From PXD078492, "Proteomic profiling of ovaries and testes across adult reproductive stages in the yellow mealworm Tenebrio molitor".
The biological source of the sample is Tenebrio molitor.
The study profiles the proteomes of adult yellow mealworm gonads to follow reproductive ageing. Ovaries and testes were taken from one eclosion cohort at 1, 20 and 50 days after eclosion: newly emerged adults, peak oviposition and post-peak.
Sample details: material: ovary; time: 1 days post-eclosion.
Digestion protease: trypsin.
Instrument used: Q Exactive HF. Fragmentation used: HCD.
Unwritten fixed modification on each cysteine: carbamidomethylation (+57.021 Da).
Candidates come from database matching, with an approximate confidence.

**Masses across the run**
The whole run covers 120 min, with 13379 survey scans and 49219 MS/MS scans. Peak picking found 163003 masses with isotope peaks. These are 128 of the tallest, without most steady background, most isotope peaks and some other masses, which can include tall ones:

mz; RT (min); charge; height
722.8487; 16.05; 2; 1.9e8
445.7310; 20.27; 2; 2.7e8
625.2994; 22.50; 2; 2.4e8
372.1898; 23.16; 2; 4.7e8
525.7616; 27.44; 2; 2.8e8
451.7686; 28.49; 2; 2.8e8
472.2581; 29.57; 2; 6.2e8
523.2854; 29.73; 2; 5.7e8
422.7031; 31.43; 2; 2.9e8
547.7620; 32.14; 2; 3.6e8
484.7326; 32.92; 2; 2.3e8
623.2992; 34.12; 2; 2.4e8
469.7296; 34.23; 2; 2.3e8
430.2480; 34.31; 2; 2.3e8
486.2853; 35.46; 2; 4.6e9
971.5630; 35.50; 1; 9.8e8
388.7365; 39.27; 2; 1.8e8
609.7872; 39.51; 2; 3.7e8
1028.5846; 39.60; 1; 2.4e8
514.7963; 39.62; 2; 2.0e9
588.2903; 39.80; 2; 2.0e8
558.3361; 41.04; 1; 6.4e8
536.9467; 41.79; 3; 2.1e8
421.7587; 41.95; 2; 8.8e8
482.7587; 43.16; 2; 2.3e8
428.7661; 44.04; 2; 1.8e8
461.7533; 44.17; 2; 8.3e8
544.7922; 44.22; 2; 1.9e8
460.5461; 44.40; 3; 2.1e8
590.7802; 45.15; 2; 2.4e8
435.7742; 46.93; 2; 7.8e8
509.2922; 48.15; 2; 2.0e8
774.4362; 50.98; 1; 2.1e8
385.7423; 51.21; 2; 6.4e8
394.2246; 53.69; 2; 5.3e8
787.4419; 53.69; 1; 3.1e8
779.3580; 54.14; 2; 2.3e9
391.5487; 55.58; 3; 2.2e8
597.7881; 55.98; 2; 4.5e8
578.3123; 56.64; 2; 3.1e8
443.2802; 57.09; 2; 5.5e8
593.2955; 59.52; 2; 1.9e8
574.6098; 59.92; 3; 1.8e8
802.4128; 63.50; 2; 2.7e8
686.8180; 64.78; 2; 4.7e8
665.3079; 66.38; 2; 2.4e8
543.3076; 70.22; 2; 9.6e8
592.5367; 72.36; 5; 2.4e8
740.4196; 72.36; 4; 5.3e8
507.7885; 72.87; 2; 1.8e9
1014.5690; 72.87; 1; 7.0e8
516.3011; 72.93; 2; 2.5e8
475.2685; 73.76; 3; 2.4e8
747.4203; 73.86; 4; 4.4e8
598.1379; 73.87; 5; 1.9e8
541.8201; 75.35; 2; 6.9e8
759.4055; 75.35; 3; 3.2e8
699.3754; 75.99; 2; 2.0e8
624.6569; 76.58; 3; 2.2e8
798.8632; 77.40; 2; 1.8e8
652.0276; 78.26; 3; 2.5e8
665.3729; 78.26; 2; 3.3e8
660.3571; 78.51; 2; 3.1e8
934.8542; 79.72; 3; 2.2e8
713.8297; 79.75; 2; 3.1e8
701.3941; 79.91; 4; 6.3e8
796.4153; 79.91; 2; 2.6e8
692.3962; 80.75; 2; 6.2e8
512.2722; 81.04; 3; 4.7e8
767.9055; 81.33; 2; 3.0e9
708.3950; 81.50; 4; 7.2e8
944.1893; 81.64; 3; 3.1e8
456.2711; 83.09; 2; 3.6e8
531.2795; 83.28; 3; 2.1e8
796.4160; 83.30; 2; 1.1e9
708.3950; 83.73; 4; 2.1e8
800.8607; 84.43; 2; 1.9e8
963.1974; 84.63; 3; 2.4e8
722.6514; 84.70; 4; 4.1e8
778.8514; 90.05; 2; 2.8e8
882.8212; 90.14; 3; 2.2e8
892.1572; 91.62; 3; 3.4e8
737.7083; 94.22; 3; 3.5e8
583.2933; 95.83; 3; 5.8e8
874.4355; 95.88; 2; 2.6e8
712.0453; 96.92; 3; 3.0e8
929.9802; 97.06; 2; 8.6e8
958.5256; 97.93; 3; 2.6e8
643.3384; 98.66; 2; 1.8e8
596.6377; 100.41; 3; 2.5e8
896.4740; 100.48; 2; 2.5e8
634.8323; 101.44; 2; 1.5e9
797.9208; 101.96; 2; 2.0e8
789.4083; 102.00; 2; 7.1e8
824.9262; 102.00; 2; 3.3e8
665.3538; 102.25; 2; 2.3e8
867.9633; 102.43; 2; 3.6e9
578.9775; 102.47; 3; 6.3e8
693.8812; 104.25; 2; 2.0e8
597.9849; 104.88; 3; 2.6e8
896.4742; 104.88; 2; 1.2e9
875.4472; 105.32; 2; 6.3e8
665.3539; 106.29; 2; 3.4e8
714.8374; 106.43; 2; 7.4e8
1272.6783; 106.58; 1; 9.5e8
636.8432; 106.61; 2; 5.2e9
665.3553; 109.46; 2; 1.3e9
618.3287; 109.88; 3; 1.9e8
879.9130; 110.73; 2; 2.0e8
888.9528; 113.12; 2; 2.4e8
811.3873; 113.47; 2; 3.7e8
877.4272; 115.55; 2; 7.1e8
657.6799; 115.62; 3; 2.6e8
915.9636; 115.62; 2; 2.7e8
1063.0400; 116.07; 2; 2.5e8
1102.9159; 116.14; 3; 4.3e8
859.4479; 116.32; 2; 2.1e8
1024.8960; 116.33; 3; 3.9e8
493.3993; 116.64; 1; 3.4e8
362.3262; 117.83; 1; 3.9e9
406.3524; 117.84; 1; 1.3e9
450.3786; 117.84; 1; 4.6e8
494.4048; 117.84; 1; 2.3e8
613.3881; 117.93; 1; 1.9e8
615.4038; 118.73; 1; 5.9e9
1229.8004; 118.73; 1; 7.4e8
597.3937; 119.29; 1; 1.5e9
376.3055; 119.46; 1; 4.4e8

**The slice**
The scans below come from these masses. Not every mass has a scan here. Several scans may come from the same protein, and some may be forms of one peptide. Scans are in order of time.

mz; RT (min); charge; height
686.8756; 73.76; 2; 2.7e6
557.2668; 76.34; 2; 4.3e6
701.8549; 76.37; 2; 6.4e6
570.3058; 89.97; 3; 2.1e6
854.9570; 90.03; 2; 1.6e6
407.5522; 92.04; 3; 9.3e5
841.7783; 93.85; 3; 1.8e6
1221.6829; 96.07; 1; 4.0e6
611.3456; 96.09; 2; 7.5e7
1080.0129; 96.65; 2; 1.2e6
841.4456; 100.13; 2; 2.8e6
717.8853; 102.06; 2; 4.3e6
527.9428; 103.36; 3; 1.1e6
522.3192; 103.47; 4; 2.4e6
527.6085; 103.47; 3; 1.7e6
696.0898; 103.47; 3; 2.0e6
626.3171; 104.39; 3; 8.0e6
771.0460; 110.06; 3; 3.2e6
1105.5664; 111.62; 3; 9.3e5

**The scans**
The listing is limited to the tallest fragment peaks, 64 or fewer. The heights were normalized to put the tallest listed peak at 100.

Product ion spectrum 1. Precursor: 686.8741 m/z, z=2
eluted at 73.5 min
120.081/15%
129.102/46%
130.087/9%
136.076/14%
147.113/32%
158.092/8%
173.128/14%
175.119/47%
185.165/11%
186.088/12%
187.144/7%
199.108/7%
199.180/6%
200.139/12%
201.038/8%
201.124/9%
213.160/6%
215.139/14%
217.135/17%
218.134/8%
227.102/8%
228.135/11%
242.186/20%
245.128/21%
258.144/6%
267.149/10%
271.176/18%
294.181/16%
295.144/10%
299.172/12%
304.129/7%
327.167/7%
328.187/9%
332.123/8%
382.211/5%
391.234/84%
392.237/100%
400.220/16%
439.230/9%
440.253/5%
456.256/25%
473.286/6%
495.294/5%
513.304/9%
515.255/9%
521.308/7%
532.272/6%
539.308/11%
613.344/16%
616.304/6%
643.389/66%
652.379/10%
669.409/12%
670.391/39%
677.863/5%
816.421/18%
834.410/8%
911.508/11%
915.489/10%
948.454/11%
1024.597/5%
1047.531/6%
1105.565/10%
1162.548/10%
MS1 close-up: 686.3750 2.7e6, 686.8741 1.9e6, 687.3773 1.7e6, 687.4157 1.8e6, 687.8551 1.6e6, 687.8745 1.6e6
First choice: SLSGLVGQVGQEAK (85%)
Annotated peaks: y1 +K 147.113 | y5 532.272 | y8 +GQV 816.421 | y9 +V 915.489 | b2 +SL 201.124 | y1-H2O 129.102 | y1-NH3 130.087 | y2-H2O 200.139 | b4-H2O 327.167 | b5-H2O 440.253 | a2 173.128 | precursor-H2O^2 677.863

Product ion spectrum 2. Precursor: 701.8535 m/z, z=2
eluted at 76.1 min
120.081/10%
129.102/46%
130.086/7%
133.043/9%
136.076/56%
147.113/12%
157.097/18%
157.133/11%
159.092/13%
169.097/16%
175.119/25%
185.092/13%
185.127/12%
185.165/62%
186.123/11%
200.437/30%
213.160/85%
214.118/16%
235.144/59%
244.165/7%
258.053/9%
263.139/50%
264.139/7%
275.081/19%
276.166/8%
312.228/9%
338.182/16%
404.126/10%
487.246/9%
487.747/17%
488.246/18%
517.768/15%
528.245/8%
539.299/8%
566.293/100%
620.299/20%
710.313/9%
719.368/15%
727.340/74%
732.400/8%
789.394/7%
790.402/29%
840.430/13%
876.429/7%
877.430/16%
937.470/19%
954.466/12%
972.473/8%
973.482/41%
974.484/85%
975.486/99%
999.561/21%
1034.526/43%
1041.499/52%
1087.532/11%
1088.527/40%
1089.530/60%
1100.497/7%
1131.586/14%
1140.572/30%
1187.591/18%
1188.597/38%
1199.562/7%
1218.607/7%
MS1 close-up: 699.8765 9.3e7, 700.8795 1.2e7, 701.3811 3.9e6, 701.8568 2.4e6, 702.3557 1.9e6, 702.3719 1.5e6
First choice: VYVSNIPYEYR (99%)
Annotated peaks: y1 +R 175.119 | y2 +Y 338.182 | y5 +PYE 727.340 | y6 +I 840.430 | y7 +N 954.466 | y8 +S 1041.499 | y9 +V 1140.572 | b2 +VY 263.139 | y5-NH3 710.313 | a2 235.144 | internal-NIPY 488.246 | imm Y 136.076

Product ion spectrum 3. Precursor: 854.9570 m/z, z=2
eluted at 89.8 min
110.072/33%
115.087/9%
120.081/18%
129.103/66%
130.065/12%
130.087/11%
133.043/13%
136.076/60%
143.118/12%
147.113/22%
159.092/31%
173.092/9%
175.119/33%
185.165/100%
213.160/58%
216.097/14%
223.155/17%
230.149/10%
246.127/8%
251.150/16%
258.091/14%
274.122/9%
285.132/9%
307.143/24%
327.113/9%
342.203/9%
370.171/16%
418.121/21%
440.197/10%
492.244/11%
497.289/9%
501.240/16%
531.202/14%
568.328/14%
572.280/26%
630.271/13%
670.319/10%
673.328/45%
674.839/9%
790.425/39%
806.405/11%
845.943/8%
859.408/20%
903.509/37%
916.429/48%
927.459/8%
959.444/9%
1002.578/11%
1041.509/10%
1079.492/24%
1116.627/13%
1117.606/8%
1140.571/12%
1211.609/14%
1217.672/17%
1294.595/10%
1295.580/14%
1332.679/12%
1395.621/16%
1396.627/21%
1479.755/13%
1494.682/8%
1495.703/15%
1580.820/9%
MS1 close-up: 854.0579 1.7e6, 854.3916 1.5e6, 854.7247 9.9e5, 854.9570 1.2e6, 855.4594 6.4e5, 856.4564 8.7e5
First choice: KTFDTNVIGLCIATR (99%)
Annotated peaks: y1 +R 175.119 | y7 790.425 | y8 +I 903.509 | y9 +V 1002.578 | y10 +N 1116.627 | y11 +T 1217.672 | y12 +D 1332.679 | y13 +F 1479.755 | y14 +T 1580.820 | b2 +KT 230.149 | b4 +FD 492.244 | b7 +TNV 806.405 | precursor-H2O^2 845.943 | imm F 120.081 | imm C(cam) 133.043

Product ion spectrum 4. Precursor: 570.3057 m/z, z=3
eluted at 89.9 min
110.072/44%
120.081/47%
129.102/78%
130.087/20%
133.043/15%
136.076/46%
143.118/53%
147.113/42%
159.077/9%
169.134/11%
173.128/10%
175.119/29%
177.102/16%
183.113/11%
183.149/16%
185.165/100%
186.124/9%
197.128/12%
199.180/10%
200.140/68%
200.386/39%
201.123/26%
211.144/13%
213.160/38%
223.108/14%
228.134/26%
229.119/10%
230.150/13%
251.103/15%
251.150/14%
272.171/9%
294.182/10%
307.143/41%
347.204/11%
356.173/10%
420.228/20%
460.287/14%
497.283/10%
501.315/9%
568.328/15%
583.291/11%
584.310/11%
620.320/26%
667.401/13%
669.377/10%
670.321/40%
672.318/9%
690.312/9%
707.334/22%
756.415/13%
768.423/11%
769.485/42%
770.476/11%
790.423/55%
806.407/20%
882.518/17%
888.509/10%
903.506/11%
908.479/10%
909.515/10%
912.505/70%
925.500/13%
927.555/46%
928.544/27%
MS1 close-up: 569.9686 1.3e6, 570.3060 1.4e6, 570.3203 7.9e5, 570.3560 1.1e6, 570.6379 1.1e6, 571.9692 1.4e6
Same neutral mass as scan 3, in a different charge state and at about the same time. The peaks in common include scan 3's b2, b7, y1, y7 and y8.
First choice: KTFDTNVIGLCIATR (99%)
Annotated peaks: y1 +R 175.119 | y3 +AT 347.204 | y4 +I 460.287 | y5 +C 620.320 | y7 +GL 790.423 | y8 +I 903.506 | b2 +KT 230.150 | b6 707.334 | b7 +V 806.407 | b6-NH3 690.312 | imm F 120.081 | imm C(cam) 133.043

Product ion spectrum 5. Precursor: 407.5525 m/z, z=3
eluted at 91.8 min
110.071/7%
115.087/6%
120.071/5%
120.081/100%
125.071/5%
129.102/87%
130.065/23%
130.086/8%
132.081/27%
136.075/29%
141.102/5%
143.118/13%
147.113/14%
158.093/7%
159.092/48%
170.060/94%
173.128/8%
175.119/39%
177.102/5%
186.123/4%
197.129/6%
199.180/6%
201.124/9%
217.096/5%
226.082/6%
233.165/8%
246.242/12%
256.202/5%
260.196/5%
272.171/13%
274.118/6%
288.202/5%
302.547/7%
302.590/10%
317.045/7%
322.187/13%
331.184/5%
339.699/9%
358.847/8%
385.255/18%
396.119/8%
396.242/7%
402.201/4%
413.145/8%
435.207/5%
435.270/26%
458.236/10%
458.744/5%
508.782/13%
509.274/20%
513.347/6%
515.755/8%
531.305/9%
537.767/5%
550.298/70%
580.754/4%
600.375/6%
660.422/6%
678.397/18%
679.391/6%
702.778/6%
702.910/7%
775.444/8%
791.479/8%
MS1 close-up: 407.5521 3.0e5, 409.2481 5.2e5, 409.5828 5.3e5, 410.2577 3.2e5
First choice: WQDLKDLFR (99%)
Annotated peaks: y1 +R 175.119 | y2 +F 322.187 | y3 +L 435.270 | y4 +D 550.298 | y5 +K 678.397 | y5^2 339.699 | y6 +L 791.479 | y6^2 396.242 | y1-NH3 158.093 | y5-NH3^2 331.184 | y8-H2O^2 508.782 | y8-NH3^2 509.274 | b3-NH3 413.145 | imm F 120.081 | imm W 159.092
Probably co-isolated: FDWDFKPIR (3+), giving y2 288.202 | y3 385.255 | y4 513.347 | y5 660.422 | y6 775.444

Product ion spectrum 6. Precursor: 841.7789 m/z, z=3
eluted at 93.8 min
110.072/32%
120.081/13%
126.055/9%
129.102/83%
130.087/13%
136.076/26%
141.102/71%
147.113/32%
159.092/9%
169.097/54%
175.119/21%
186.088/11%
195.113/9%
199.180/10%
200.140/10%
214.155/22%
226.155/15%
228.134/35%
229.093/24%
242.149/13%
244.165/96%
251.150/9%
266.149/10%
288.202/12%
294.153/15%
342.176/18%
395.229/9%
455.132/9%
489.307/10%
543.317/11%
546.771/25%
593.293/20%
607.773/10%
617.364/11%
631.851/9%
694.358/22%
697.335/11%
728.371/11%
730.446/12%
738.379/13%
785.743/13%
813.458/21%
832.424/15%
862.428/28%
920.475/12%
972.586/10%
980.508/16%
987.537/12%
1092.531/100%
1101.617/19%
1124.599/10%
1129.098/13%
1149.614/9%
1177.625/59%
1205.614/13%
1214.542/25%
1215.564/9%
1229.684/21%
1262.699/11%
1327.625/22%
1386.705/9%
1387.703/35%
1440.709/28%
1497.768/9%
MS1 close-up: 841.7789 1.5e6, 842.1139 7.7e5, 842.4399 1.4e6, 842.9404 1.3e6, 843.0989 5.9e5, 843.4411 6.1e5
First choice: APPPVTPALEDTKIPQEGYTEIR isolated at M+1 (90%)
Annotated peaks: y1 +R 175.119 | y2 +I 288.202 | y6 738.379 | y9 +PQE 1092.531 | y9^2 546.771 | y10 +I 1205.614 | y17^2 980.508 | y20^2 +PVT 1129.098 | y21^2 +P 1177.625 | b2 +AP 169.097 | b3 +P 266.149 | a2 141.102 | internal-PPVT 395.229 | imm Y 136.076

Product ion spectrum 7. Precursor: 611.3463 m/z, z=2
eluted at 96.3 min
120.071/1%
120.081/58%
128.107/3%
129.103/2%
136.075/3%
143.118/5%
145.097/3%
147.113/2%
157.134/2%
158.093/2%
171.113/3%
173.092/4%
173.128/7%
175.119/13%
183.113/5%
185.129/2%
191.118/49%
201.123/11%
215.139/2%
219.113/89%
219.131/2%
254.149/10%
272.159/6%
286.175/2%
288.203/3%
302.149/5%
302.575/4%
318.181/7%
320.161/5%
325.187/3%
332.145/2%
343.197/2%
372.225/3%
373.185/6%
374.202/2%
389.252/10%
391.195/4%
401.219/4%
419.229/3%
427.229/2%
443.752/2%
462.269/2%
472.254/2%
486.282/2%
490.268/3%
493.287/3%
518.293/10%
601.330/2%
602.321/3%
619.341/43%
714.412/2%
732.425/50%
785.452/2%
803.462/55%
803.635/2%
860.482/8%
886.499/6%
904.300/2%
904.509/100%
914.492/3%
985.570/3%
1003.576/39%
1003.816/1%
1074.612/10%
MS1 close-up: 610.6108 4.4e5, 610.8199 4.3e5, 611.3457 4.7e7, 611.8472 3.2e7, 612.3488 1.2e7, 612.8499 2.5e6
First choice: FAVTALTETLR (99%)
Annotated peaks: y1 +R 175.119 | y2 +L 288.203 | y3 +T 389.252 | y4 +E 518.293 | y5 +T 619.341 | y6 +L 732.425 | y7 +A 803.462 | y8 +T 904.509 | y9 +V 1003.576 | y10 +A 1074.612 | b2 +FA 219.113 | b3 +V 318.181 | b4 +T 419.229 | b5 +A 490.268 | y1-NH3 158.093 | y3-NH3 372.225 | y5-H2O 601.330 | y6-H2O 714.412 | y7-H2O 785.452 | y8-H2O 886.499 | y8-H2O^2 443.752 | y9-H2O 985.570 | y9-H2O^2 493.287 | b4-H2O 401.219 | b5-H2O 472.254 | a2 191.118 | a5 462.269 | internal-AV-CO 143.118 | internal-TA-CO 145.097 | internal-AL-CO 157.134 | internal-AV 171.113 | internal-TA 173.092 | internal-VT-CO 173.128 | internal-VT-H2O 183.113 | internal-AL 185.129 | internal-VT 201.123 | internal-LT 215.139 | internal-AVT-H2O 254.149 | internal-AVT 272.159 | internal-TAL 286.175 | internal-TET 332.145 | internal-AVTA 343.197 | imm F 120.081

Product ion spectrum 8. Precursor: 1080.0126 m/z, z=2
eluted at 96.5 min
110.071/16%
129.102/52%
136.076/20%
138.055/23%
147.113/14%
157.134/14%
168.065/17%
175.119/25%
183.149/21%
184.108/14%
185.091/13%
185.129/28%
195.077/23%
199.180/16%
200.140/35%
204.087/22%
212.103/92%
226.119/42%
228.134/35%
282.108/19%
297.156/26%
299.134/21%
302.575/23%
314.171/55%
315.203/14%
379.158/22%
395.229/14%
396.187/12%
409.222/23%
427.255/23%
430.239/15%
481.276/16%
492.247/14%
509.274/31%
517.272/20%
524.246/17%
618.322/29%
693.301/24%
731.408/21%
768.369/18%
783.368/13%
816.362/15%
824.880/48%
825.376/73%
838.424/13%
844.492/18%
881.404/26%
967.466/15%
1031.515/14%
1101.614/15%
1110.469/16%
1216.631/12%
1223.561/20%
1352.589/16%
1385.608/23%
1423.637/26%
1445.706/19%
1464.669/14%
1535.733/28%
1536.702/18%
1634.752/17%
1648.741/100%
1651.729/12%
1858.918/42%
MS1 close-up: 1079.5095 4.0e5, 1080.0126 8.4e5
First choice: NPSPIPQAELNDEEVDFSR isolated at M+2 (99%)
Annotated peaks: y1 +R 175.119 | y3 +FS 409.222 | y4 +D 524.246 | y7 +EEV 881.404 | y9 +ND 1110.469 | y10 +L 1223.561 | y11 +E 1352.589 | y12 +A 1423.637 | y14 +PQ 1648.741 | y14^2 824.880 | b2 +NP 212.103 | b3 +S 299.134 | b4 +P 396.187 | b5 +I 509.274 | y14-NH3^2 816.362 | b2-NH3 195.077 | b3-NH3 282.108 | b4-NH3 379.158 | b5-NH3 492.247 | a2 184.108 | a5 481.276 | internal-PQA 297.156 | internal-AEL 314.171 | internal-PSPI 395.229 | y14^2+i 825.376

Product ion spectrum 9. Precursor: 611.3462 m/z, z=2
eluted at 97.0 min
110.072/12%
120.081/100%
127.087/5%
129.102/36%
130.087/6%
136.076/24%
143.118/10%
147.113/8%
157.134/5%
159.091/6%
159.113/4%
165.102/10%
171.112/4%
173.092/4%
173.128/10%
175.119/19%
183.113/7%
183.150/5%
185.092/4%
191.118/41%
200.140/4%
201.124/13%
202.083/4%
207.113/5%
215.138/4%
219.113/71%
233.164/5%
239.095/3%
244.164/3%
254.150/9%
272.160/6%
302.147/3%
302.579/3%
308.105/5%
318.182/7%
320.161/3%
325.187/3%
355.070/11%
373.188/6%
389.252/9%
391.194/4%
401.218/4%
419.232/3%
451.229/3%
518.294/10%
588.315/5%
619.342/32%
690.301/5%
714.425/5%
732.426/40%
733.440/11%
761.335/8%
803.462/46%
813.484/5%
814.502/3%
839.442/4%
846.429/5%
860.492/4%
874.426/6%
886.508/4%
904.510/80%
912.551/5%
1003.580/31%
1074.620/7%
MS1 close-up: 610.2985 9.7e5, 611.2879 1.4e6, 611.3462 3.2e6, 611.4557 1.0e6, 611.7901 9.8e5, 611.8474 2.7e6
The same precursor as scan 7. Recurring here: that scan's y3, y4, y5, y6, y7, y8, y9 and y10.
First choice: FAVTALTETLR (99%)
Annotated peaks: y1 +R 175.119 | y3 +TL 389.252 | y4 +E 518.294 | y5 +T 619.342 | y6 +L 732.426 | y7 +A 803.462 | y8 +T 904.510 | y9 +V 1003.580 | y10 +A 1074.620 | b2 +FA 219.113 | b3 +V 318.182 | b4 +T 419.232 | y8-H2O 886.508 | b4-H2O 401.218 | a2 191.118 | internal-AV-CO 143.118 | internal-AV 171.112 | internal-TA 173.092 | internal-VT-CO 173.128 | internal-VT-H2O 183.113 | internal-VT 201.124 | internal-LT 215.138 | internal-AVT-H2O 254.150 | internal-AVT 272.160 | imm F 120.081

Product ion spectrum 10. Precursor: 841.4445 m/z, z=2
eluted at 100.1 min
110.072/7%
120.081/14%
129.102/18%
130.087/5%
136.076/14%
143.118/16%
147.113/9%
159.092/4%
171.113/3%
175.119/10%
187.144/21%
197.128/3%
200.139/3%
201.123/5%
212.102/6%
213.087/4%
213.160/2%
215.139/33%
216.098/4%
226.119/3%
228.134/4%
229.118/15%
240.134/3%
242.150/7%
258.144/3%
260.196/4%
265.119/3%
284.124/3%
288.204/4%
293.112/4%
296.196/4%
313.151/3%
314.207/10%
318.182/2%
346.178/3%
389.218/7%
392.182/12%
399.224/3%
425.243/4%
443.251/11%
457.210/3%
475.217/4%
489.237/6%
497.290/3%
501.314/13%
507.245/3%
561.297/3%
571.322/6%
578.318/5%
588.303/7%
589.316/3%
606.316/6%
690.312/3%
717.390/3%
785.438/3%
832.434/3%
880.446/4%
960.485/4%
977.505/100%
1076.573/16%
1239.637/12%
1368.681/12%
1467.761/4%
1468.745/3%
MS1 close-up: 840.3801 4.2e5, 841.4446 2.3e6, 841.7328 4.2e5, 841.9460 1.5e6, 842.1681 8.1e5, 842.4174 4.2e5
First choice: TLVEYVPYTDNVIR (99%)
Annotated peaks: y1 +R 175.119 | y2 +I 288.204 | y4 +NV 501.314 | y6 +TD 717.390 | y7 +Y 880.446 | y8 +P 977.505 | y9 +V 1076.573 | y10 +Y 1239.637 | y11 +E 1368.681 | y12 +V 1467.761 | b2 +TL 215.139 | b3 +V 314.207 | b4 +E 443.251 | b5 +Y 606.316 | y8-NH3 960.485 | b2-H2O 197.128 | b3-H2O 296.196 | b4-H2O 425.243 | b5-H2O 588.303 | a2 187.144 | a5 578.318 | precursor-H2O^2 832.434 | internal-VE-CO 201.123 | internal-LV 213.160 | internal-VE 229.118 | internal-YT 265.119 | internal-EY 293.112 | internal-VEY 392.182 | internal-EYVP 489.237 | internal-PYTDNV 690.312 | imm Y 136.076

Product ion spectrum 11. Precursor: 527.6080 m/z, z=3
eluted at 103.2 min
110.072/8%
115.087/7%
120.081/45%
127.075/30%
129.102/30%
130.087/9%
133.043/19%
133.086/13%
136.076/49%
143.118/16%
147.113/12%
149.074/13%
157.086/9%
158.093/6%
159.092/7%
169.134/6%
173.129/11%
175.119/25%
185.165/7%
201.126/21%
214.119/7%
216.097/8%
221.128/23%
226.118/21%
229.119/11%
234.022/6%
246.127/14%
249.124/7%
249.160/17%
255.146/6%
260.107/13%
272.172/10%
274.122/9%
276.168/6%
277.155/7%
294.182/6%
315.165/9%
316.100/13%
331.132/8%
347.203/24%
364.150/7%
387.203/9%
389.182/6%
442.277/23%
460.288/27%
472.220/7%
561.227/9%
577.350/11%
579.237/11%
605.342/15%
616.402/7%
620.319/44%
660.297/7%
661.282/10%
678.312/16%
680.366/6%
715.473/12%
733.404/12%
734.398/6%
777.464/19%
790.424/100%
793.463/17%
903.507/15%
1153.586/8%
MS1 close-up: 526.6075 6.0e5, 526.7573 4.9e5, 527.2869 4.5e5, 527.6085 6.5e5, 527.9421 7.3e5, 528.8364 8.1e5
Compared with scan 4, this peptide measures about 128.09 Da lighter. Shared peaks include scan 4's y1, y3, y4, y5, y7 and y8. Moved by the same mass: that scan's b6 to 579.237 (b5 here), b7 to 678.312 (b6 here).
First choice: TFDTNVIGLCIATR (99%)
Annotated peaks: y1 +R 175.119 | y2 +T 276.168 | y3 +A 347.203 | y4 +I 460.288 | y5 +C 620.319 | y6 +L 733.404 | y7 +G 790.424 | y8 +I 903.507 | b2 +TF 249.124 | b3 +D 364.150 | b5 +TN 579.237 | b6 +V 678.312 | y1-NH3 158.093 | y4-H2O 442.277 | y7-NH3^2 387.203 | b5-H2O 561.227 | b6-H2O 660.297 | b6-NH3 661.282 | a2 221.128 | internal-NV 214.119 | internal-TN 216.097 | internal-LC-CO 246.127 | internal-LC 274.122 | internal-TNV 315.165 | imm F 120.081 | imm C(cam) 133.043

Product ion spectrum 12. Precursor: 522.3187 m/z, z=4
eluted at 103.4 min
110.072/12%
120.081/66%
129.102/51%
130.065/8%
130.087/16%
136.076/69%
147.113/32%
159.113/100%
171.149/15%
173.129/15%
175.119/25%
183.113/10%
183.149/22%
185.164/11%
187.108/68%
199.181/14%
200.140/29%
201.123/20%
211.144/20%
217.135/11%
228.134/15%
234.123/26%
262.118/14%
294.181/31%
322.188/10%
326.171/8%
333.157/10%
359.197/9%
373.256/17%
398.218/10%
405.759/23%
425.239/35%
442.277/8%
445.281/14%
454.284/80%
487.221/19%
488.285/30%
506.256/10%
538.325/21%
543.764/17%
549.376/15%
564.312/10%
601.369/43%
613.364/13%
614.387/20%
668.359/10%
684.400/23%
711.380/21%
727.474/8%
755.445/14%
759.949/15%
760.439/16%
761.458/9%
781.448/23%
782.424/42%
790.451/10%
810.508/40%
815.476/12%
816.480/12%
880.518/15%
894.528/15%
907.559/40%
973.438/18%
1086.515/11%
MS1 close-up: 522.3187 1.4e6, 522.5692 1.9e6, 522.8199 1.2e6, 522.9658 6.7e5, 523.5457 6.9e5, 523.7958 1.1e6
First choice: SVVPLKDVDLLPPIIKPDK (90%)
Annotated peaks: y1 +K 147.113 | y7 810.508 | y7^2 405.759 | y8 +P 907.559 | y8^2 454.284 | y13^3 488.285 | b2 +SV 187.108 | y1-H2O 129.102 | y1-NH3 130.087 | y8-H2O^2 445.281 | a2 159.113 | internal-PPIIK 549.376 | internal-PLKDVD 668.359

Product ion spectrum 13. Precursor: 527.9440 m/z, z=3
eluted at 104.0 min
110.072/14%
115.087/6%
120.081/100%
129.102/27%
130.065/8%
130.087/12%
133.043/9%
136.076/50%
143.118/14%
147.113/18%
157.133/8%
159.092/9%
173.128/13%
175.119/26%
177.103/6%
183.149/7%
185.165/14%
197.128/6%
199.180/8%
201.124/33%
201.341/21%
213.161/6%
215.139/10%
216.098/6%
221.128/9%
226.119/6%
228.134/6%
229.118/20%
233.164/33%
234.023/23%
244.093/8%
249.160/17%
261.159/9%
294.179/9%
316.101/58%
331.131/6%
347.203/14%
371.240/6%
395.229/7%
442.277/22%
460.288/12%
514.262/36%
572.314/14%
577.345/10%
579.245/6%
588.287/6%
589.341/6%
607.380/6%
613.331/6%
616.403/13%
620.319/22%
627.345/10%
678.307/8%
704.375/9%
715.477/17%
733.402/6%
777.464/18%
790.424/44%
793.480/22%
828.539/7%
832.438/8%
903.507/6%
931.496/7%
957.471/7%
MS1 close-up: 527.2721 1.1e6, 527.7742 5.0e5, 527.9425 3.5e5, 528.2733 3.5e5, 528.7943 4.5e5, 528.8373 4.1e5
First choice: TFDTNVIGLCIATR isolated at M+1 (99%)
Annotated peaks: y1 +R 175.119 | y3 +AT 347.203 | y4 +I 460.288 | y5 +C 620.319 | y6 +L 733.402 | y7 +G 790.424 | y8 +I 903.507 | b5 579.245 | b6 +V 678.307 | y4-H2O 442.277 | a2 221.128 | imm F 120.081 | imm C(cam) 133.043

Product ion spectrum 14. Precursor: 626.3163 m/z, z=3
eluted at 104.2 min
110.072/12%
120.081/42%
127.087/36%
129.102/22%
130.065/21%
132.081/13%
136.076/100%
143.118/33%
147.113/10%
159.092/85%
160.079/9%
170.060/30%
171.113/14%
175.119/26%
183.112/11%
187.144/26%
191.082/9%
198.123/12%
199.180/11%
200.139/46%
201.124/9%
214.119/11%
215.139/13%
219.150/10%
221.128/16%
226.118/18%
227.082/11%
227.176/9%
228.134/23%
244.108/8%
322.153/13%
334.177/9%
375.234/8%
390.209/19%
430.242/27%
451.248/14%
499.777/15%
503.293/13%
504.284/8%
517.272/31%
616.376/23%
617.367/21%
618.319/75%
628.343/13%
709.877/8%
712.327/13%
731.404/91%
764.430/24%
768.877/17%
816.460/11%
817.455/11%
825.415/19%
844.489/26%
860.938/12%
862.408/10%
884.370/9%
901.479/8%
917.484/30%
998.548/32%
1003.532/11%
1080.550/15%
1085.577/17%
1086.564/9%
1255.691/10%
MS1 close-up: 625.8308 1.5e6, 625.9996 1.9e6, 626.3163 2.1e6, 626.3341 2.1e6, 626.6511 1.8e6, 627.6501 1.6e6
First choice: WGNTYGLSPHFLESLR (99%)
Annotated peaks: y1 +R 175.119 | y3 +SL 375.234 | y4 +E 504.284 | y5 +L 617.367 | y6 +F 764.430 | y7 +H 901.479 | y7^2 451.248 | y8 +P 998.548 | y8^2 499.777 | y9 +S 1085.577 | y11 +GL 1255.691 | y11^2 628.343 | y12^2 +Y 709.877 | b2 +WG 244.108 | internal-SPH 322.153 | internal-YGL 334.177 | imm H 110.072 | imm F 120.081 | imm Y 136.076 | imm W 159.092

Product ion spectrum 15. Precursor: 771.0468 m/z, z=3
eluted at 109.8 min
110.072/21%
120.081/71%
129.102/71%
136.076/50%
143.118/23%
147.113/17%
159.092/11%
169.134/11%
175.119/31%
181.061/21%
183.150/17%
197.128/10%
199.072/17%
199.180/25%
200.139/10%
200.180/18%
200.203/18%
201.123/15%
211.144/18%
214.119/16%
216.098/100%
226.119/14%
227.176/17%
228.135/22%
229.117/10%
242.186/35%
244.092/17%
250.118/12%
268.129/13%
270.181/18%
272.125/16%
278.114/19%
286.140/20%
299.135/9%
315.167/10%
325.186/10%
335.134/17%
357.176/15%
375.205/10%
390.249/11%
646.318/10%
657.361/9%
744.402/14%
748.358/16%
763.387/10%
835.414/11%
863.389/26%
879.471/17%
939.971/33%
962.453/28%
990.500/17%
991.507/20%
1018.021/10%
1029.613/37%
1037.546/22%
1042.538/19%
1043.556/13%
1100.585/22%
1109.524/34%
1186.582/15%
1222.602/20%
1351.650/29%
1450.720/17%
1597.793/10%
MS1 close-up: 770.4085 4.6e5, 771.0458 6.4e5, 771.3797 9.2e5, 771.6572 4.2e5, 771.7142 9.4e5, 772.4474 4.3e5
First choice: SQVGDVQFVELFVDENDKSR (99%)
Annotated peaks: y1 +R 175.119 | y3 +KS 390.249 | y6 +END 748.358 | y7 +D 863.389 | y8 +V 962.453 | y9 +F 1109.524 | y10 +L 1222.602 | y11 +E 1351.650 | y12 +V 1450.720 | y13 +F 1597.793 | b2 +SQ 216.098 | b3 +V 315.167 | b2-NH3 199.072 | internal-VGD 272.125 | internal-VQF 375.205 | imm F 120.081

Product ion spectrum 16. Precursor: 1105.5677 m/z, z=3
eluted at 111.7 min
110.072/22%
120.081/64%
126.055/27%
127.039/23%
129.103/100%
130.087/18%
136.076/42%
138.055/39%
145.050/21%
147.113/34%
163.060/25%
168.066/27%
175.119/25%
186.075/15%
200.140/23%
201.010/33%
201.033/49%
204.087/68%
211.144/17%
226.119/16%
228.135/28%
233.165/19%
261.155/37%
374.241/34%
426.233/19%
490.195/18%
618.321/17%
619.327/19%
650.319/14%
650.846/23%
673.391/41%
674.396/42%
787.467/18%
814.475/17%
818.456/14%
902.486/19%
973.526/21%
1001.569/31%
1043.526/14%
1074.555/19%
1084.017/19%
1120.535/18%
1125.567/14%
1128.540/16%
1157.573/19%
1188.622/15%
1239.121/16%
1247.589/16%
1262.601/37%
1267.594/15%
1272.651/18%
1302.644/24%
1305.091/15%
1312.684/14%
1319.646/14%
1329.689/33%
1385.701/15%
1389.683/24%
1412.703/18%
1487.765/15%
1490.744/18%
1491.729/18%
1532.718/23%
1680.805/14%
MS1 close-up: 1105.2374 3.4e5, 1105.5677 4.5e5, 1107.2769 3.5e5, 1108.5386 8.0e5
First choice: GGLPHLGGQIAPEGDIFDISNVDHSIPNTLTK isolated at M+2 (55%)
Annotated peaks: y1 +K 147.113 | y6 673.391 | y19^2 1043.526 | y24^2 1312.684 | b3 +GGL 228.135 | b11 1001.569 | y1-H2O 129.103 | y1-NH3 130.087 | a3 200.140 | imm H 110.072 | imm F 120.081 | y6+i 674.396

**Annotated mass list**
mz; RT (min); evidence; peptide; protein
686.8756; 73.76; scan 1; SLSGLVGQVGQEAK; MICOS complex subunit MIC60 (A0A8J6HN59)
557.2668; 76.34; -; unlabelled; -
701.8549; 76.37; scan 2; VYVSNIPYEYR; RRM domain-containing protein (A0A8J6HJX2)
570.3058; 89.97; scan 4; KTFDTNVIGLCIATR; Uncharacterized protein (A0A8J6LAU3)
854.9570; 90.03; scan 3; KTFDTNVIGLCIATR; Uncharacterized protein (A0A8J6LAU3)
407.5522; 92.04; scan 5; WQDLKDLFR; RRM domain-containing protein (A0A8J6HJX2)
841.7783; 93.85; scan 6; APPPVTPALEDTKIPQEGYTEIR isolated at M+1; MICOS complex subunit MIC60 (A0A8J6HN59)
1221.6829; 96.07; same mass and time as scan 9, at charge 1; FAVTALTETLR; Uncharacterized protein (A0A8J6LAU3)
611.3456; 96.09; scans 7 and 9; FAVTALTETLR; Uncharacterized protein (A0A8J6LAU3)
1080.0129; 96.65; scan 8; NPSPIPQAELNDEEVDFSR isolated at M+2; MICOS complex subunit MIC60 (A0A8J6HN59)
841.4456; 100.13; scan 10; TLVEYVPYTDNVIR; MICOS complex subunit MIC60 (A0A8J6HN59)
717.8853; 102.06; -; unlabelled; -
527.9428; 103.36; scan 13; TFDTNVIGLCIATR isolated at M+1; Uncharacterized protein (A0A8J6LAU3)
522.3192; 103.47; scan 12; SVVPLKDVDLLPPIIKPDK; MICOS complex subunit MIC60 (A0A8J6HN59)
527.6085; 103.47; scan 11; TFDTNVIGLCIATR; Uncharacterized protein (A0A8J6LAU3)
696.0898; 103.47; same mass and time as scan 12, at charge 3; SVVPLKDVDLLPPIIKPDK; MICOS complex subunit MIC60 (A0A8J6HN59)
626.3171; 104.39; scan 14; WGNTYGLSPHFLESLR; RRM domain-containing protein (A0A8J6HJX2)
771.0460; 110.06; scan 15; SQVGDVQFVELFVDENDKSR; RRM domain-containing protein (A0A8J6HJX2)
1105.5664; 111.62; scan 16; GGLPHLGGQIAPEGDIFDISNVDHSIPNTLTK isolated at M+2 (uncertain); MICOS complex subunit MIC60 (A0A8J6HN59), if the peptide is right

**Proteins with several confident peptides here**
- Scans 1, 6, 8, 10 and 12: 5 peptides of MICOS complex subunit MIC60 (GEV33_005473, A0A8J6HN59). These scans cover residues 100-118, 526-539, 562-575, 590-612 and 1120-1138 of its 1527 residues. Scan 16 may belong here too.
- Scans 2, 5, 14 and 15: 4 peptides of RRM domain-containing protein (GEV33_007349, A0A8J6HJX2). These scans cover residues 50-89 and 174-189 of its 232 residues.
- Scans 3, 4, 7, 9, 11 and 13: 3 peptides of Uncharacterized protein (GEV33_007697, A0A8J6LAU3). These scans cover residues 239-253 and 293-303 of its 1416 residues.